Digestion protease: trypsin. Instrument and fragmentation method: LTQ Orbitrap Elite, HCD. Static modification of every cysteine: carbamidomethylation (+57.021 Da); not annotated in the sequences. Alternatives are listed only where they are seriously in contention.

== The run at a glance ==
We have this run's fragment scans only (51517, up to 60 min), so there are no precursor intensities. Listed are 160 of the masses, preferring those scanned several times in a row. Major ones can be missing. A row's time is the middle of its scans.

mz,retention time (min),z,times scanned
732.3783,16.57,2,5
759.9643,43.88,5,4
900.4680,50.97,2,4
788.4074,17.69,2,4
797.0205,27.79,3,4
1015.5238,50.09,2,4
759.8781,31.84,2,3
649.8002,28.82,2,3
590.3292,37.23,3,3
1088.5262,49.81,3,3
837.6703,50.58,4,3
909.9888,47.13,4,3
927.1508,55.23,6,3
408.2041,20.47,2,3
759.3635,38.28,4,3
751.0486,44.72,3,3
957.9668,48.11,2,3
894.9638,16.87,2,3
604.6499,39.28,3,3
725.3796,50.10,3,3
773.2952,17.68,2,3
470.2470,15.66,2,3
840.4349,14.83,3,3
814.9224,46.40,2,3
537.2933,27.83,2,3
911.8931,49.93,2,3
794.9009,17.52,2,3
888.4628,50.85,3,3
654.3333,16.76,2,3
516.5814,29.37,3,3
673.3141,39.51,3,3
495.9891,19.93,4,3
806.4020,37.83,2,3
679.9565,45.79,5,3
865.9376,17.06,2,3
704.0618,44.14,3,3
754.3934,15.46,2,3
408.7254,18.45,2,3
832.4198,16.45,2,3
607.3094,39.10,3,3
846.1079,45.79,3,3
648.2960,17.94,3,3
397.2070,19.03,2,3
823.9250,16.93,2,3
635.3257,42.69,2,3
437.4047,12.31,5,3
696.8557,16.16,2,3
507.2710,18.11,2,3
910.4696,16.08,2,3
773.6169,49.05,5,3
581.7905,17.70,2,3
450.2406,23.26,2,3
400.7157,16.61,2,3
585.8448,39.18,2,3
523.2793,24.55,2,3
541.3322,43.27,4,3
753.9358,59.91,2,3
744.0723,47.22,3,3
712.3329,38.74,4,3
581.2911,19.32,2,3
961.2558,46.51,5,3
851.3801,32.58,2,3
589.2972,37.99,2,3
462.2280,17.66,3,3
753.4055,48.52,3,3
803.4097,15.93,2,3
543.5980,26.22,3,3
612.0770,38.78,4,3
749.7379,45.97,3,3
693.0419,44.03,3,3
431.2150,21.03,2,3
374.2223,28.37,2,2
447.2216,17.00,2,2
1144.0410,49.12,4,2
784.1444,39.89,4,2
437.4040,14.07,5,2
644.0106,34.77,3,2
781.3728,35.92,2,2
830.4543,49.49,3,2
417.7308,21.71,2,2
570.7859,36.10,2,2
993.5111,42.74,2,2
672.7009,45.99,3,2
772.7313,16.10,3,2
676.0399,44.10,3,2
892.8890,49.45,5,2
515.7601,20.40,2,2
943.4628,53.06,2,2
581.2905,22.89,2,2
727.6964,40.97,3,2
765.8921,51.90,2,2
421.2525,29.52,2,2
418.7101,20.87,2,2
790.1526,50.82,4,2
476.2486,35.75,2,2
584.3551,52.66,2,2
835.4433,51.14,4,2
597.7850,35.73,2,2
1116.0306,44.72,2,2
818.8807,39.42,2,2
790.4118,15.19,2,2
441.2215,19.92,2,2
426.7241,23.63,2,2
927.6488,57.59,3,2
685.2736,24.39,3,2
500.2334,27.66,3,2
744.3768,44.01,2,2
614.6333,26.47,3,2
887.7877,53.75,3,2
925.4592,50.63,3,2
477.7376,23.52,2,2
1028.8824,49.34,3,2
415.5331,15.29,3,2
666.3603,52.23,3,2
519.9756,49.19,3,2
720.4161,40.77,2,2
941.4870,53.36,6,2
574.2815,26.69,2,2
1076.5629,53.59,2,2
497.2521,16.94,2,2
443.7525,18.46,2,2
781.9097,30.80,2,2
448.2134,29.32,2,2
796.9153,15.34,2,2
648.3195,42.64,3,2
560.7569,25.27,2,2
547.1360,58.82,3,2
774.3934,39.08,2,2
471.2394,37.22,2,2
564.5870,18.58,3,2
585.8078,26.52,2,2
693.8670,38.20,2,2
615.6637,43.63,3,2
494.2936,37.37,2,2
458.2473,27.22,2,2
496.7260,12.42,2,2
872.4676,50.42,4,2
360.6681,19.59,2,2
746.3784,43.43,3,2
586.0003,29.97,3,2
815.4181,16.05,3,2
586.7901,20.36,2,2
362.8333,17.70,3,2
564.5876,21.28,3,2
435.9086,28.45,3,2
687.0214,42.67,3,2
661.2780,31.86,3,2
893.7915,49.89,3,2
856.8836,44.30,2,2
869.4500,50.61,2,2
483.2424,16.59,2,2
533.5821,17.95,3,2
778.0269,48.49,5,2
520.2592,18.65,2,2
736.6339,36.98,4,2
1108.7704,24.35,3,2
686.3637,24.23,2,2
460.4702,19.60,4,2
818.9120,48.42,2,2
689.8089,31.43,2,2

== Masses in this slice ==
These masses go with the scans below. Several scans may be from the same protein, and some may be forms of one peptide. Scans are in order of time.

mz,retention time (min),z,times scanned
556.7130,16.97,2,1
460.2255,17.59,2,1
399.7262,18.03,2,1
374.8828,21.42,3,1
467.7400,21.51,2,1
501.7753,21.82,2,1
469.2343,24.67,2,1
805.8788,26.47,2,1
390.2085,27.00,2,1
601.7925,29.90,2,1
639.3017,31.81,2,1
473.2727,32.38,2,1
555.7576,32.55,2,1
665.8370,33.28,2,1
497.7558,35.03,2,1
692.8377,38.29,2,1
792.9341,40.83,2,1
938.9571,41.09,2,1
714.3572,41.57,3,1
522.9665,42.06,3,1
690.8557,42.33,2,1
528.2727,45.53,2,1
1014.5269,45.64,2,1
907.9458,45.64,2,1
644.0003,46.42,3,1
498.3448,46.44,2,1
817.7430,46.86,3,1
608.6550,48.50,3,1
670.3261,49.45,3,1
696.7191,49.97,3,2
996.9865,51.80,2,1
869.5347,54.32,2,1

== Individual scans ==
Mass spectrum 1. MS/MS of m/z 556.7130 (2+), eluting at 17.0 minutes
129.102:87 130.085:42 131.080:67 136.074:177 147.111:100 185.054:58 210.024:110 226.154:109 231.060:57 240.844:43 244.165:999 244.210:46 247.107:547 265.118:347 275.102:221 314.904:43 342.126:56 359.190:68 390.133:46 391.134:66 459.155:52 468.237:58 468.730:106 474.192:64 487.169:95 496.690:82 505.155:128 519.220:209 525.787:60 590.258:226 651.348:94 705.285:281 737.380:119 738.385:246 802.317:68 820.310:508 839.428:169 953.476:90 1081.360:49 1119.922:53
Annotated peaks:
  244.165 y2
  820.310 y7
  265.118 a2
  705.285 y6
  590.258 y5
  275.102 b2-H2O
  519.220 y4
  136.074 imm Y
  505.155 b4-H2O
  226.154 y2-H2O
  147.111 y1
  129.102 y1-H2O
  359.190 y3
  231.060 internal DD
  130.085 y1-NH3
Potential peptides:
#1 EYDDACDPK (confidence 99%)

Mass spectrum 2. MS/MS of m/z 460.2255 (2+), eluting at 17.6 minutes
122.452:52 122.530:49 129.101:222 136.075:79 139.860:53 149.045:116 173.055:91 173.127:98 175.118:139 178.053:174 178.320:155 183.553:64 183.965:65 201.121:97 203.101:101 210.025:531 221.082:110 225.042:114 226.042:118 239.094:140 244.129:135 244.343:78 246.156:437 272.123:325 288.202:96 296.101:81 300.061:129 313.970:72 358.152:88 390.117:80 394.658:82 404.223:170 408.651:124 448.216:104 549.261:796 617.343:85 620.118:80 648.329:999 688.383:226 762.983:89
Annotated peaks:
  648.329 y6
  549.261 y5
  246.156 y2
  272.123 b3
  175.118 y1
  244.129 a3
  448.216 y4
  173.127 internal VT-CO
  201.121 internal VT
  173.055 b2
Potential peptides:
#1 DGVVTSDAR (confidence 99%)

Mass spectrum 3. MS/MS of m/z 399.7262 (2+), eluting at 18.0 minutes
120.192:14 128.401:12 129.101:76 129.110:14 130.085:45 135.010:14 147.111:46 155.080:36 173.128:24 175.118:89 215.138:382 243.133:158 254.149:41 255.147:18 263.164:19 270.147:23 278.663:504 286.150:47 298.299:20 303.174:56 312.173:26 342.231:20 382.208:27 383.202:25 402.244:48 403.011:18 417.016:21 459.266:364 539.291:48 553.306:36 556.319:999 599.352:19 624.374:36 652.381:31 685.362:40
Annotated peaks:
  556.319 y5
  278.663 y5 2+
  215.138 a2
  459.266 y4
  243.133 b2
  175.118 y1
  303.174 y2
  539.291 y5-NH3
  402.244 y3
  286.150 y2-NH3
  254.149 internal PGV
  685.362 y6
  155.080 internal PG
  382.208 internal PGVQ
  270.147 y5-NH3 2+
Potential peptides:
#1 IEPGVQR (confidence 99%)

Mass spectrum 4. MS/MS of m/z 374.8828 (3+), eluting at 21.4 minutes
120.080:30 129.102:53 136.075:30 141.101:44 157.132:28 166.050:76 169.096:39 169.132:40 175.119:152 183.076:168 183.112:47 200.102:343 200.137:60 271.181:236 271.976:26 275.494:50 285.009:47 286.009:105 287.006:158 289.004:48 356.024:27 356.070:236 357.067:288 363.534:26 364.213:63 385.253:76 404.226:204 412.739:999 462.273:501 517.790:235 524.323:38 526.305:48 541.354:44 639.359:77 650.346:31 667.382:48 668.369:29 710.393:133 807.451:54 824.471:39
Annotated peaks:
  412.739 y7 2+
  462.273 y8 2+
  200.102 b2
  271.181 y4 2+
  517.790 y9-NH3 2+
  404.226 y7-NH3 2+
  183.076 b2-NH3
  175.119 y1
  710.393 y6-NH3
  639.359 y5-NH3
  385.253 y3
  364.213 y6 2+
  807.451 y7-NH3
  275.494 y7 3+
  526.305 y9 2+
  141.101 internal PA-CO
  541.354 y4
  169.096 internal PA
  824.471 y7
  524.323 y4-NH3
Potential peptides:
#1 AQVPADRPLR (confidence 99%)

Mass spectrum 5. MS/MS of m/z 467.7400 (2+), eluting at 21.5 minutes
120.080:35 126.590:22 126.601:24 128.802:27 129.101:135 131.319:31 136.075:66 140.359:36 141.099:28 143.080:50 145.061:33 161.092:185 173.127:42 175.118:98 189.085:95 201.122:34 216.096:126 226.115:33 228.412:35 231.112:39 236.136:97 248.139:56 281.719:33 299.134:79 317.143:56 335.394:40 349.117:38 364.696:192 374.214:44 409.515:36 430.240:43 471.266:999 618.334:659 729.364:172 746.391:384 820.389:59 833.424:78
Annotated peaks:
  471.266 y4
  618.334 y5
  746.391 y6
  161.092 a2
  729.364 y6-NH3
  216.096 internal SQ
  175.118 y1
  236.136 y4 2+
  189.085 b2
  299.134 b3-H2O
  833.424 y7
  317.143 b3
  374.214 y3
  120.080 imm F
  226.115 internal PQ
Potential peptides:
#1 TSQFPQAR (confidence 99%)

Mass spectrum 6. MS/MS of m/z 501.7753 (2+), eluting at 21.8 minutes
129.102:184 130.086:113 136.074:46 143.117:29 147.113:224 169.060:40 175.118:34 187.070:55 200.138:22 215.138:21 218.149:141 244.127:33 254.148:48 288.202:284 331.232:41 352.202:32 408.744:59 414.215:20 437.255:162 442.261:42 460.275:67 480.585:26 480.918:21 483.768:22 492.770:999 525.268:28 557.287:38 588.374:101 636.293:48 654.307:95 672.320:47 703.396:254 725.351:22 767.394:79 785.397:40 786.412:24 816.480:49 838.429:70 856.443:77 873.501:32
Annotated peaks:
  492.770 parent-H2O 2+
  703.396 y6
  147.113 y1
  129.102 y1-H2O
  437.255 y8 2+
  218.149 y2
  130.086 y1-NH3
  588.374 y5
  654.307 b6-H2O
  767.394 b7-H2O
  856.443 b8
  838.429 b8-H2O
  460.275 y4
  408.744 y7 2+
  187.070 b2
  816.480 y7
  672.320 b6
  442.261 y4-H2O
  331.232 y3
  785.397 b7
  169.060 b2-H2O
  244.127 internal DK
  873.501 y8
  352.202 y6 2+
  525.268 b5-H2O
  200.138 y2-H2O
Potential peptides:
#1 EGIDKELAK (confidence 99%)

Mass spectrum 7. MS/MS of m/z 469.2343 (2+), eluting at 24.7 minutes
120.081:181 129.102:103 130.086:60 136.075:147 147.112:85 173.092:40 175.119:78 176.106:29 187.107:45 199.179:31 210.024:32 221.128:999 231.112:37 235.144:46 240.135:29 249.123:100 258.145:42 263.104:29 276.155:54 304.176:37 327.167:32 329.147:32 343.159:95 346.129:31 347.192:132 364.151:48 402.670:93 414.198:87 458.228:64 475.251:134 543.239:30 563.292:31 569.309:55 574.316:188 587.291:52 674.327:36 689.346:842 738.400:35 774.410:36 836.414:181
Annotated peaks:
  221.128 a2
  689.346 y6
  574.316 y5
  836.414 y7
  120.081 imm F
  475.251 y4
  347.192 y3
  129.102 y1-H2O
  249.123 b2
  343.159 internal DVQ
  414.198 internal DVQA
  147.112 y1
  458.228 y4-NH3
  130.086 y1-NH3
  276.155 y2
  364.151 b3
  258.145 y2-H2O
  231.112 b2-H2O
  329.147 internal QAE
  263.104 internal FD
Potential peptides:
#1 TFDVQAEK (confidence 99%)

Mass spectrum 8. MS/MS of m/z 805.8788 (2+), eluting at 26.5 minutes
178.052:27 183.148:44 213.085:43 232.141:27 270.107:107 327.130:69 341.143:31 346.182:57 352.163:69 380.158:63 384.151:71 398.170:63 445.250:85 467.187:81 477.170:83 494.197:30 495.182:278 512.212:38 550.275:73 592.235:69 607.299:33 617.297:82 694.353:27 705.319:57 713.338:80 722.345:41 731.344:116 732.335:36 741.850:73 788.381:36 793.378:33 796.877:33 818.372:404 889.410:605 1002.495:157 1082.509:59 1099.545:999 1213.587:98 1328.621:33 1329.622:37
Annotated peaks:
  1099.545 y11
  889.410 y9
  818.372 y8
  495.182 b6-NH3
  1002.495 y10
  731.344 y7
  270.107 internal GPD
  1213.587 y12
  445.250 y4
  617.297 y6
  713.338 y14 2+
  741.850 y15 2+
  550.275 y11 2+
  384.151 internal GPDN
  327.130 internal PDN
  592.235 b7-NH3
  380.158 b5-H2O
  398.170 b5
  1082.509 y11-NH3
  346.182 y3
  705.319 b8-NH3
  213.085 internal PD
  722.345 b8
  512.212 b6
  1329.622 y13 isotope
  1328.621 y13
  796.877 parent-H2O 2+
  793.378 b9
  607.299 y12 2+
  341.143 internal AGPD
  494.197 b6-H2O
  232.141 y2
  694.353 a8
Potential peptides:
#1 GAGPDNPIASNGDVNGR (confidence 99%)

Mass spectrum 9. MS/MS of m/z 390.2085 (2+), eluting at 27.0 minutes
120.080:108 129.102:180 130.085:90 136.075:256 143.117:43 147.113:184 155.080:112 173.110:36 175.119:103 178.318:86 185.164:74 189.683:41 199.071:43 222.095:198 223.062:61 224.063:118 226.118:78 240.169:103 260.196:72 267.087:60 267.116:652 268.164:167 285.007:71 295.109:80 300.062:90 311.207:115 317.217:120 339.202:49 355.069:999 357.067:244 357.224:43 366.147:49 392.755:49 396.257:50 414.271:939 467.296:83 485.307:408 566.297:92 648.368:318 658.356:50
Annotated peaks:
  414.271 y4
  267.116 a2
  485.307 y5
  648.368 y6
  136.075 imm Y
  147.113 y1
  129.102 y1-H2O
  268.164 internal PGI
  317.217 y3
  155.080 internal PG
  130.085 y1-NH3
  295.109 b2
  226.118 internal APG
  260.196 y2
  396.257 y4-H2O
  339.202 internal APGI
  366.147 b3
Potential peptides:
#1 MYAPGIK (confidence 99%)

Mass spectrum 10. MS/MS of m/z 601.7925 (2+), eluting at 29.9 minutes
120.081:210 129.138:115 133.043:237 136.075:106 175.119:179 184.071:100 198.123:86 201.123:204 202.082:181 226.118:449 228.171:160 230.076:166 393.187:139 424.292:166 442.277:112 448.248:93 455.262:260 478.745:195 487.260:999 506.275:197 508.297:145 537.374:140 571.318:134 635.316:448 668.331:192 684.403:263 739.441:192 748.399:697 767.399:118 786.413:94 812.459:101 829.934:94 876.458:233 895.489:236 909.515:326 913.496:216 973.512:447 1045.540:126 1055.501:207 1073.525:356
Annotated peaks:
  487.260 y8 2+
  748.399 y6
  226.118 internal PQ
  635.316 y5
  973.512 y8
  909.515 y8-CH4SO
  684.403 y6-CH4SO
  455.262 y8-CH4SO 2+
  876.458 y7
  506.275 y4
  478.745 y8-NH3 2+
  202.082 a2
  175.119 y1
  230.076 b2
  393.187 y3
  571.318 y5-CH4SO
  442.277 y4-CH4SO
  812.459 y7-CH4SO
  198.123 internal PQ-CO
Potential peptides:
#1 NDPQLELAM(ox)R (confidence 99%)

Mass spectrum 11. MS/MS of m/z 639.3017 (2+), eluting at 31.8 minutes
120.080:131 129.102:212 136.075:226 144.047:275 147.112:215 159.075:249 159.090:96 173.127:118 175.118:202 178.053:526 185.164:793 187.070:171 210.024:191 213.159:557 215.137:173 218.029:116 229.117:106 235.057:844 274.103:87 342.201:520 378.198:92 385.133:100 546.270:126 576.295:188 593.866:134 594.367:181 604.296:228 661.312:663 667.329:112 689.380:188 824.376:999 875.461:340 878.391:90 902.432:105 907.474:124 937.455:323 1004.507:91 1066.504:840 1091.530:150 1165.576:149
Annotated peaks:
  875.461 y7
  159.075 a2
  147.112 y1
  129.102 y1-H2O
  689.380 y6
  576.295 y5
  187.070 b2
  1091.530 y9
  546.270 y9 2+
  385.133 b4-H2O
  159.090 imm W
  1004.507 y8
  274.103 b3
Potential peptides:
#1 DASEWLDKADK (confidence 99%)

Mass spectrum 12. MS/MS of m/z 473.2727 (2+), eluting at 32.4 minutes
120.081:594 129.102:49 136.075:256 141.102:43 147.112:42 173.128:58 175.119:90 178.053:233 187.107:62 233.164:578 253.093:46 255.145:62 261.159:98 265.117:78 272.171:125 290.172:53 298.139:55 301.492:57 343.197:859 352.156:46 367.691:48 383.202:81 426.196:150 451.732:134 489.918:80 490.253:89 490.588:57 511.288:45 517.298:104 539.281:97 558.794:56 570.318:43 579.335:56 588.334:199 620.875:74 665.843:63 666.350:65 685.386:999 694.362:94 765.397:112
Annotated peaks:
  685.386 y6
  343.197 y6 2+
  120.081 imm F
  233.164 a2
  588.334 y5
  426.196 internal PAEQ
  517.298 y4
  261.159 b2
  539.281 internal PAEQL
  298.139 internal PAE
  129.102 y1-H2O
  570.318 y5-H2O
  147.112 y1
Potential peptides:
#1 FLPAEQLK (confidence 95%)

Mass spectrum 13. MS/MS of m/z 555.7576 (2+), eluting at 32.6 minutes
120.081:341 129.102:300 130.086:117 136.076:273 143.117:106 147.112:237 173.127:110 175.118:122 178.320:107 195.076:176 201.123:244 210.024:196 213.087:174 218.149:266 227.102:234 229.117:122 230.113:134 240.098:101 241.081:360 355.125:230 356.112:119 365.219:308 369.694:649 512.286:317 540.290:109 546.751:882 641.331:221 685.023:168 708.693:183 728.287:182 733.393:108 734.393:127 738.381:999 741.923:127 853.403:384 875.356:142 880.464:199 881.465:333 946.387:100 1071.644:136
Annotated peaks:
  738.381 y6
  546.751 parent-H2O 2+
  369.694 y6 2+
  853.403 y7
  241.081 b2-NH3
  120.081 imm F
  512.286 y4
  365.219 y3
  129.102 y1-H2O
  218.149 y2
  201.123 y2-NH3
  147.112 y1
  227.102 internal PE
  355.125 b3-H2O
  641.331 y5
  728.287 b6-H2O
  213.087 internal DP
  875.356 b7-H2O
  230.113 a2
  356.112 b3-NH3
  130.086 y1-NH3
  240.098 b2-H2O
  946.387 b8-H2O
Potential peptides:
#1 QEDPEFFAK (confidence 99%)

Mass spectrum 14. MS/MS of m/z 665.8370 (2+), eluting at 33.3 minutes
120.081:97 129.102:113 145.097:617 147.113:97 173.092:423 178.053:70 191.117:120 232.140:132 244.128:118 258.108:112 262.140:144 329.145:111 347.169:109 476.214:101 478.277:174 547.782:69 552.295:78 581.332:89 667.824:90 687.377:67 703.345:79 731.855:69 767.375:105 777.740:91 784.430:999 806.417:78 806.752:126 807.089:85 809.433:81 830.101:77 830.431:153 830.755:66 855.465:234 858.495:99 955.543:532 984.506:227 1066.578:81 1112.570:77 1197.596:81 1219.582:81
Annotated peaks:
  784.430 y8
  855.465 y9
  984.506 b10
  232.140 y2
  191.117 a2
  329.145 internal QEA
  347.169 b3
  476.214 b4
  120.081 imm F
  1112.570 y11
  547.782 y11-H2O 2+
  687.377 y7
Potential peptides:
#1 AFQEAPGLVADGR (confidence 99%)

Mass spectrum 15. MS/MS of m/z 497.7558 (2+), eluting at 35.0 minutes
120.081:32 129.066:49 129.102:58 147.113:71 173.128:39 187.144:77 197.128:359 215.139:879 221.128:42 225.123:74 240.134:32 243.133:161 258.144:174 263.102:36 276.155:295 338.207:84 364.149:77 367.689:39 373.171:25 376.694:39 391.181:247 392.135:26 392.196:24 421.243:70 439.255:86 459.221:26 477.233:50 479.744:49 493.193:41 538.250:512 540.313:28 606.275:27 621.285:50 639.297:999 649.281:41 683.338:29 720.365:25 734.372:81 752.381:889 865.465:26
Annotated peaks:
  639.297 y5
  752.381 y6
  215.139 a2
  538.250 y4
  276.155 y2
  391.181 y3
  258.144 y2-H2O
  243.133 b2
  439.255 b4-H2O
  338.207 b3-H2O
  734.372 y6-H2O
  364.149 internal TFD
  225.123 b2-H2O
  147.113 y1
  129.102 y1-H2O
  477.233 internal LTFD
  621.285 y5-H2O
  493.193 internal TFDE
  376.694 y6 2+
  367.689 y6-H2O 2+
  263.102 internal FD
  120.081 imm F
  865.465 y7
  373.171 y3-H2O
Potential peptides:
#1 EILTFDEK (confidence 99%)

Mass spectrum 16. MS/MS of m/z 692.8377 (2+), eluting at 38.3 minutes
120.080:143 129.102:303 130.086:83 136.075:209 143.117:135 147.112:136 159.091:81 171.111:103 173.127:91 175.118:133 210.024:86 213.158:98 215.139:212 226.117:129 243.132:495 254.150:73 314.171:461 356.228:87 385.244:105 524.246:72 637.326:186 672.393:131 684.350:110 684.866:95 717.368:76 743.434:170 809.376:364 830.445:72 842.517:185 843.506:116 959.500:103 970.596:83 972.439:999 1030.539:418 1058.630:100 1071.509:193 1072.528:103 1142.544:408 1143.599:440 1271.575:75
Annotated peaks:
  972.439 y8
  243.132 b2
  314.171 b3
  1142.544 y10
  809.376 y7
  215.139 a2
  136.075 imm Y
  1071.509 y9
  637.326 y5
  143.117 internal AV-CO
  175.118 y1
  171.111 internal AV
  1271.575 y11
  524.246 y4
Potential peptides:
#1 LEAVYGDLGEYR (confidence 99%)

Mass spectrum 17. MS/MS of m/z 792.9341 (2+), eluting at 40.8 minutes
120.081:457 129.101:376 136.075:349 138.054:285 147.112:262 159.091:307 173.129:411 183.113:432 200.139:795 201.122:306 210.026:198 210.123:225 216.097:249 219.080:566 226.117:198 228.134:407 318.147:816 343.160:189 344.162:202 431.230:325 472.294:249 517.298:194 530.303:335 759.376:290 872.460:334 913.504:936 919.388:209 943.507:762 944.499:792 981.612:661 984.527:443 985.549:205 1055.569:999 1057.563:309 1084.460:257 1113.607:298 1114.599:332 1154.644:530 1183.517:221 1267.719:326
Annotated peaks:
  1055.569 y11
  913.504 y9
  318.147 b3
  219.080 b2
  1154.644 y12
  984.527 y10
  129.101 y1-H2O
  530.303 b5
  1267.719 y13
  431.230 b4
  147.112 y1
  517.298 y5
Potential peptides:
#1 AM(ox)VLVAAPEGIAAVEK (confidence 99%)

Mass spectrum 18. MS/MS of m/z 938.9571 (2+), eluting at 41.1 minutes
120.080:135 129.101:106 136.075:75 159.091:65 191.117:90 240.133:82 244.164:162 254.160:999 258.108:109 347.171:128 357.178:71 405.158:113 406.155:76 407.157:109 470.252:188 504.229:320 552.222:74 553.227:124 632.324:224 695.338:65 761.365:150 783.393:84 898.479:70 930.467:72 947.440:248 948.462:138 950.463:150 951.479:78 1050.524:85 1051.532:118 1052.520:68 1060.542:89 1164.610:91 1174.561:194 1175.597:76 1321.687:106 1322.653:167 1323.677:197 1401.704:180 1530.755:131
Annotated peaks:
  504.229 y5
  947.440 y8
  632.324 y6
  1174.561 y10
  1401.704 y13
  761.365 y7
  120.080 imm F
  1530.755 y14
  347.171 b3
  191.117 a2
  1060.542 y9
  930.467 b9
  357.178 internal EGGI
  159.091 imm W
Potential peptides:
#1 FAQEGGINLWEKPSTAE (confidence 99%)

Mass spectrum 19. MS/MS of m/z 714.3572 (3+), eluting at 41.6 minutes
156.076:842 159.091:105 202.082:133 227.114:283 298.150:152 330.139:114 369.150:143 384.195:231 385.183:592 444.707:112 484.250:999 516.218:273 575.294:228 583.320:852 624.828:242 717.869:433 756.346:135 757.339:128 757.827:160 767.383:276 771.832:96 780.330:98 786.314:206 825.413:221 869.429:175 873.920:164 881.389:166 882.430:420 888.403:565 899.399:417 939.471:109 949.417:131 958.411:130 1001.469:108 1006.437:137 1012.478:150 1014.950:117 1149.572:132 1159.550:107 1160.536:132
Annotated peaks:
  888.403 y7
  869.429 b7
  756.346 b6
  444.707 y7 2+
  1159.550 y10
  159.091 imm W
Potential peptides:
#1 HPYTWALISAIPEDRDEK (confidence 60%)
#2 something else (confidence 40%)

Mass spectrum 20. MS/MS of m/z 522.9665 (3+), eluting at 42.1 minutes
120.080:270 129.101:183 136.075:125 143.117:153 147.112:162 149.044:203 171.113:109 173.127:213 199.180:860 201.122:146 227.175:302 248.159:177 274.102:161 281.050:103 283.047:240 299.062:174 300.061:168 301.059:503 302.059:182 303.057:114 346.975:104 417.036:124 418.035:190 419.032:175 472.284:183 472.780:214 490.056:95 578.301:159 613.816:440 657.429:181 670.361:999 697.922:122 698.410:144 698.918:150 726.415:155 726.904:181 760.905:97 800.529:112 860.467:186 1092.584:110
Annotated peaks:
  670.361 y11 2+
  199.180 a2
  613.816 y10 2+
  227.175 b2
  120.080 imm F
  129.101 y1-H2O
  726.904 y12 2+
  248.159 y2
  147.112 y1
  578.301 y9 2+
  136.075 imm Y
Potential peptides:
#1 LIIATGRPWYFTK with an M+1 precursor (confidence 99%)

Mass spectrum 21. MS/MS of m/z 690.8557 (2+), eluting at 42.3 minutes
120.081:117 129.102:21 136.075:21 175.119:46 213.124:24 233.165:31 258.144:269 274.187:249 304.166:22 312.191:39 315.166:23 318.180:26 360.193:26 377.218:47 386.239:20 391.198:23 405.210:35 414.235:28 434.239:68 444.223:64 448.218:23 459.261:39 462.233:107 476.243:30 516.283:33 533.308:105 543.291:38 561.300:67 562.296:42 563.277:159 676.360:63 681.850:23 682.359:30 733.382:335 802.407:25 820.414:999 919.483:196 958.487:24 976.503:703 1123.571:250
Annotated peaks:
  820.414 y8
  976.503 y10
  733.382 y7
  258.144 b3
  1123.571 y11
  274.187 y2
  919.483 y9
  563.277 y5
  120.081 imm F
  462.233 b5
  533.308 a6
  434.239 a5
  561.300 b6
  444.223 b5-H2O
  676.360 y6
  377.218 a4
  175.119 y1
  543.291 b6-H2O
  405.210 b4
  476.243 y4
  318.180 internal GLF
  802.407 y8-H2O
  958.487 y10-H2O
  681.850 parent-H2O 2+
  391.198 internal FGVS
  304.166 internal FGV
Potential peptides:
#1 SGLFGVSGISSDVR (confidence 99%)

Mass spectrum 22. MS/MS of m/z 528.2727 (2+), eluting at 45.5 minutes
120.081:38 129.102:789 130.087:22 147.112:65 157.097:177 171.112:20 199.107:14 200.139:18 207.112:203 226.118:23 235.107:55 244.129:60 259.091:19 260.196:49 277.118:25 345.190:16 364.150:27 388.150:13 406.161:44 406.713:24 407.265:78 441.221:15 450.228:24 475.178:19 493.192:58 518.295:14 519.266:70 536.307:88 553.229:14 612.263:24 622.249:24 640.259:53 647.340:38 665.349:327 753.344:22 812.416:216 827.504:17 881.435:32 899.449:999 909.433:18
Annotated peaks:
  899.449 y7
  129.102 a2
  665.349 y5
  812.416 y6
  207.112 internal SF-CO
  157.097 b2
  536.307 y4
  407.265 y3
  519.266 parent-H2O 2+
  147.112 y1
  244.129 b3
  493.192 internal SFEE
  235.107 internal SF
  260.196 y2
  406.161 internal FEE
  647.340 y5-H2O
  120.081 imm F
  881.435 y7-H2O
  364.150 internal SFE
  277.118 internal FE
  406.713 y6 2+
  450.228 y7 2+
  226.118 b3-H2O
  130.087 y1-NH3
  259.091 internal EE
  909.433 b8
  441.221 y7-H2O 2+
  518.295 y4-H2O
  553.229 internal FEEF
  388.150 internal FEE-H2O
Potential peptides:
#1 GVSFEEFLK (confidence 99%)

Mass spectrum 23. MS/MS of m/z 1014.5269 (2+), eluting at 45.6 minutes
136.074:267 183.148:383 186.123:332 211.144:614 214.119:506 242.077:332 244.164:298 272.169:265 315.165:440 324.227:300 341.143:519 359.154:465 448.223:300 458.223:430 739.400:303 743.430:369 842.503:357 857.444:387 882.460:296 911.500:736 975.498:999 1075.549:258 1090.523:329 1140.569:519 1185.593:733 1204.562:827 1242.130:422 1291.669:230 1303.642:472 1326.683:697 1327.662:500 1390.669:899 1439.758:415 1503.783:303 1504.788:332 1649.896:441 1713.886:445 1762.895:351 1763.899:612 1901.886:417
Annotated peaks:
  975.498 y9
  1390.669 y13
  1204.562 y11
  911.500 y9-CH4SO
  1140.569 y11-CH4SO
  214.119 b2
  1303.642 y12
  1713.886 y16
  1649.896 y16-CH4SO
  315.165 b3
  1439.758 y14-CH4SO
  857.444 y16 2+
  186.123 a2
  1090.523 y10
  448.223 y4
  324.227 internal PLL
  244.164 y2
Potential peptides:
#1 NVTPLLSVNDPSLMVGM(ox)PK (confidence 95%)

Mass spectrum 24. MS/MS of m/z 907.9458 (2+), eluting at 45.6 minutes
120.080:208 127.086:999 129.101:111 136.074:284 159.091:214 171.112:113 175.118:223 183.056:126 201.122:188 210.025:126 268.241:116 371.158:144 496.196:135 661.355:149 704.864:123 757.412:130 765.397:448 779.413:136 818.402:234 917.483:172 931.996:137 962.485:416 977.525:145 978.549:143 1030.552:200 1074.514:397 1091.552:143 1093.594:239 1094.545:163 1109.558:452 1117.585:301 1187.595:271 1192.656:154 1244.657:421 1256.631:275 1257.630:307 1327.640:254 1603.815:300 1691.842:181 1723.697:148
Annotated peaks:
  1109.558 y10
  765.397 y14 2+
  962.485 y9
  1257.630 y11 isotope
  1256.631 y11
  1327.640 y12
  175.118 y1
  120.080 imm F
  661.355 y6
  1091.552 y10-H2O
  171.112 b2
Potential peptides:
#1 VADTTAFFSVDISQGTR (confidence 99%)

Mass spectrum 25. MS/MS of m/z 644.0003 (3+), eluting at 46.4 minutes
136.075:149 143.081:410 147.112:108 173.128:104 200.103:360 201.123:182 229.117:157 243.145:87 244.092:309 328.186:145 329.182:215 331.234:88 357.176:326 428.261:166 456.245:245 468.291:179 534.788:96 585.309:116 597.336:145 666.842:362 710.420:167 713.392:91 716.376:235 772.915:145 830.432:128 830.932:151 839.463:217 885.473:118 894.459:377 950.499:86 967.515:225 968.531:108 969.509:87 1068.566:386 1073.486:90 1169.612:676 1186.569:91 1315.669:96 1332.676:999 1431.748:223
Annotated peaks:
  1332.676 y11
  1169.612 y10
  143.081 b2
  1068.566 y9
  894.459 y16 2+
  666.842 y11 2+
  200.103 b3
  357.176 internal GADL
  244.092 internal GAD
  716.376 y12 2+
  967.515 y8
  1431.748 y12
  839.463 y7
  201.123 internal DL-CO
  468.291 y4
  710.420 y6
  229.117 internal DL
  830.932 y14 2+ isotope
  136.075 imm Y
  772.915 y13 2+
  328.186 internal DLV
  597.336 y5
  830.432 y14 2+
  585.309 y10 2+
  147.112 y1
  534.788 y9 2+
  331.234 y3
  950.499 y8-NH3
Potential peptides:
#1 AAGADLVYTTQELEHALK (confidence 99%)

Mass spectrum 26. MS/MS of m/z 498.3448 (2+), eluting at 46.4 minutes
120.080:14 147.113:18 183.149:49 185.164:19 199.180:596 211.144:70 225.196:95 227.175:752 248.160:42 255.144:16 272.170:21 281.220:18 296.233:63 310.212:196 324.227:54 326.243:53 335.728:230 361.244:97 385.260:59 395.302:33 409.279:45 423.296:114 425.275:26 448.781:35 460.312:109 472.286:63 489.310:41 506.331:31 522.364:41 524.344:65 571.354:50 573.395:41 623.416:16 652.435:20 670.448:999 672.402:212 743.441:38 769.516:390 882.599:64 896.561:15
Annotated peaks:
  670.448 y6
  227.175 b2
  199.180 a2
  769.516 y7
  335.728 y6 2+
  310.212 internal LVP
  423.296 b4
  460.312 y4
  361.244 y3
  211.144 internal PI
  524.344 internal PIVIT
  882.599 y8
  385.260 y7 2+
  326.243 b3
  183.149 internal PI-CO
  409.279 internal VPIV
  248.160 y2
  573.395 y5
  395.302 a4
  652.435 y6-H2O
  147.113 y1
Potential peptides:
#1 LLVPIVITK (confidence 99%)

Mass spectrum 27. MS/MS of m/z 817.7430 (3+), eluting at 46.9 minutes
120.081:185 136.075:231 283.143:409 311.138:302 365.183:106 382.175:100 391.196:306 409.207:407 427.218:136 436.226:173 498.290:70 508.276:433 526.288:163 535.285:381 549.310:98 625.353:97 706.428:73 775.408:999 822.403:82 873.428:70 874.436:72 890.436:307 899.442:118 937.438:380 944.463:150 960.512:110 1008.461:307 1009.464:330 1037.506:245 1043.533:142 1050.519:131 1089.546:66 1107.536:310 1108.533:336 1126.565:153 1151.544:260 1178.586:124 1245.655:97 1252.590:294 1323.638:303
Annotated peaks:
  535.285 y5
  937.438 y8
  890.436 y18-H2O 2+
  136.075 imm Y
  120.081 imm F
  1126.565 b12
  1050.519 y9
  1178.586 y11
  899.442 b9
Potential peptides:
#1 TARPEVMGGLGGFGALCEIPAGYK (confidence 90%)

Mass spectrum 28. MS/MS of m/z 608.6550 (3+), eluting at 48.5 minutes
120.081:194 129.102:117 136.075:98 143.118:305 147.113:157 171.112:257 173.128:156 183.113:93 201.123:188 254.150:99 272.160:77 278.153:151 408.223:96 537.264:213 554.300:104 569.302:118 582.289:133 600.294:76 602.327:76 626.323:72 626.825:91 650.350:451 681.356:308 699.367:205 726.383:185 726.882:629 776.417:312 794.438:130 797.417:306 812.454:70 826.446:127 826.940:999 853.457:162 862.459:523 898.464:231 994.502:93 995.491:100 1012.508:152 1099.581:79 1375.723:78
Annotated peaks:
  650.350 y5
  681.356 b6-H2O
  797.417 y6
  898.464 y7
  537.264 y4
  699.367 b6
  120.081 imm F
  201.123 a2
  147.113 y1
  1012.508 y8
  582.289 b5-H2O
  794.438 b7-H2O
  129.102 y1-H2O
  408.223 y3
  994.502 y8-H2O
  600.294 b5
  812.454 b7
Potential peptides:
#1 EVNKEVINTFLENFK (confidence 99%)

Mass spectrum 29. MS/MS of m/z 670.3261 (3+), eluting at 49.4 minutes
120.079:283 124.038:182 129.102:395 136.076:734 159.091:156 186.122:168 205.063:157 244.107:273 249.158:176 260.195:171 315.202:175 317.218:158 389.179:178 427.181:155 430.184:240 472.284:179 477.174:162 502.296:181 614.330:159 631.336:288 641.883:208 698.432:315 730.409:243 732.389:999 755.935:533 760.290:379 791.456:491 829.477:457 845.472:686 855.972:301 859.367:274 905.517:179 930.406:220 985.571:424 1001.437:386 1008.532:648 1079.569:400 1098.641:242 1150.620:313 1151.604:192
Annotated peaks:
  732.389 y7
  136.076 imm Y
  845.472 y8
  1008.532 y9
  1079.569 y10
  1001.437 b11
  760.290 b8
  1150.620 y11
  631.336 y6
  859.367 b9
  930.406 b10
  502.296 y5
  260.195 y2
  186.122 internal GK
  477.174 b5
  317.218 y3
  205.063 b2
Potential peptides:
#1 GM(ox)NASPEGVAAYLTENAGKL (confidence 99%)

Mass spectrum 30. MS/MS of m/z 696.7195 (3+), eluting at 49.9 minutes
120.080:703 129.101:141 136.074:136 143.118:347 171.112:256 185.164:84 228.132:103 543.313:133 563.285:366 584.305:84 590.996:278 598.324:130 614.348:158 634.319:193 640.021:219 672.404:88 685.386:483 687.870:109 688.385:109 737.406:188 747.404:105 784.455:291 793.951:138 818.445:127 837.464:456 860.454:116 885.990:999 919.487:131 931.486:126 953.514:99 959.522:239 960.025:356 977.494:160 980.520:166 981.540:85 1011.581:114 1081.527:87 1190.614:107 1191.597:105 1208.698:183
Annotated peaks:
  120.080 imm F
  685.386 y7
  784.455 y8
  737.406 b14 2+
  977.494 b9
  614.348 y6
  129.101 y1-H2O
  543.313 y5
  1011.581 y10
  1190.614 b11
Potential peptides:
#1 KEGFSDISLVNLVAAPEGIK with an M+1 precursor (confidence 90%)

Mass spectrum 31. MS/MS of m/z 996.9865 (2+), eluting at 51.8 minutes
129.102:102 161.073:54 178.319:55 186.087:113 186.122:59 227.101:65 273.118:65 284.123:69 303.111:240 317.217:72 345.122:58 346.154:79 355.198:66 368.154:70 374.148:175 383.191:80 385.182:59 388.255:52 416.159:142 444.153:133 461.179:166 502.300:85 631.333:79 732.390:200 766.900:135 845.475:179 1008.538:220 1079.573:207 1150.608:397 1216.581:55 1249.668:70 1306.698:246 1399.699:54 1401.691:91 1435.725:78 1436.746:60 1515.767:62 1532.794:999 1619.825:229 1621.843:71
Relative to scan 29, the neutral mass is about 16.00 Da lighter. The peaks in common include that scan's y3, y5, y7, y8, y9, y10 and y11. Moved by the same mass: that scan's b5 to 461.179.
Annotated peaks:
  1532.794 y15
  1150.608 y11
  1306.698 y13
  303.111 b3
  1619.825 y16
  1008.538 y9
  1079.573 y10
  732.390 y7
  845.475 y8
  374.148 b4
  461.179 b5
  766.900 y15 2+
  444.153 b5-NH3
  186.087 internal NA
  502.300 y5
  383.191 internal PEGV
  346.154 a4
  317.217 y3
  1249.668 y12
  284.123 internal PEG
  227.101 internal PE
  273.118 internal NAS
  1515.767 y15-NH3
  186.122 internal GK
  161.073 a2
  388.255 y4
Potential peptides:
#1 GMNASPEGVAAYLTENAGKL (confidence 99%)

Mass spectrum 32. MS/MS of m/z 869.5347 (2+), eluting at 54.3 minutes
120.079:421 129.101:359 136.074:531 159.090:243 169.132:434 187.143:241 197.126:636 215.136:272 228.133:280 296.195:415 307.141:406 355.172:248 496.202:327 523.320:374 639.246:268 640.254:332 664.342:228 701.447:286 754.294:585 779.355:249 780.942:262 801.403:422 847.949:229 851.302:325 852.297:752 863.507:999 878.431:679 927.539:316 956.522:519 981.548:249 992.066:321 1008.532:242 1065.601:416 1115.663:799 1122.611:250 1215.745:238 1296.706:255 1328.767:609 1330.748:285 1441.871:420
Annotated peaks:
  1115.663 y10
  197.126 b2
  1328.767 y12
  169.132 a2
  1441.871 y13
  296.195 b3
  523.320 b5
  129.101 y1-H2O
  701.447 y6
Potential peptides:
#1 VPVINVSLVDLTVQLK with an M+1 precursor (confidence 85%)
#2 something else (confidence 15%)

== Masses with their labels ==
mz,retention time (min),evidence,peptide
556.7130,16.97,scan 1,EYDDACDPK
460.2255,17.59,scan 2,DGVVTSDAR
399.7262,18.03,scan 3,IEPGVQR
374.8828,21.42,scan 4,AQVPADRPLR
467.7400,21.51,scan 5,TSQFPQAR
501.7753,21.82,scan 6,EGIDKELAK
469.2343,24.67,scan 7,TFDVQAEK
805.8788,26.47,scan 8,GAGPDNPIASNGDVNGR
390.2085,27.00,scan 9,MYAPGIK
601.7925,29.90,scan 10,NDPQLELAM(ox)R
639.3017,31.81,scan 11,DASEWLDKADK
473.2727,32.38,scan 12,FLPAEQLK
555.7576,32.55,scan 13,QEDPEFFAK
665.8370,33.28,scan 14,AFQEAPGLVADGR
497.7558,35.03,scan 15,EILTFDEK
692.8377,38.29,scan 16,LEAVYGDLGEYR
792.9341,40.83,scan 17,AM(ox)VLVAAPEGIAAVEK
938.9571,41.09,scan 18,FAQEGGINLWEKPSTAE
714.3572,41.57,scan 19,HPYTWALISAIPEDRDEK (uncertain)
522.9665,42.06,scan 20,LIIATGRPWYFTK with an M+1 precursor
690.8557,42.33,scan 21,SGLFGVSGISSDVR
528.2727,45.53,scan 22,GVSFEEFLK
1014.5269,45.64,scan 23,NVTPLLSVNDPSLMVGM(ox)PK
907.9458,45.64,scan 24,VADTTAFFSVDISQGTR
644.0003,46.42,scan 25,AAGADLVYTTQELEHALK
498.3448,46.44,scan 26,LLVPIVITK
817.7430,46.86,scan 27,TARPEVMGGLGGFGALCEIPAGYK
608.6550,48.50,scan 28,EVNKEVINTFLENFK
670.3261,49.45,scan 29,GM(ox)NASPEGVAAYLTENAGKL
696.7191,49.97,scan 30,KEGFSDISLVNLVAAPEGIK with an M+1 precursor
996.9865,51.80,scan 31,GMNASPEGVAAYLTENAGKL
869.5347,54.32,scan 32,VPVINVSLVDLTVQLK with an M+1 precursor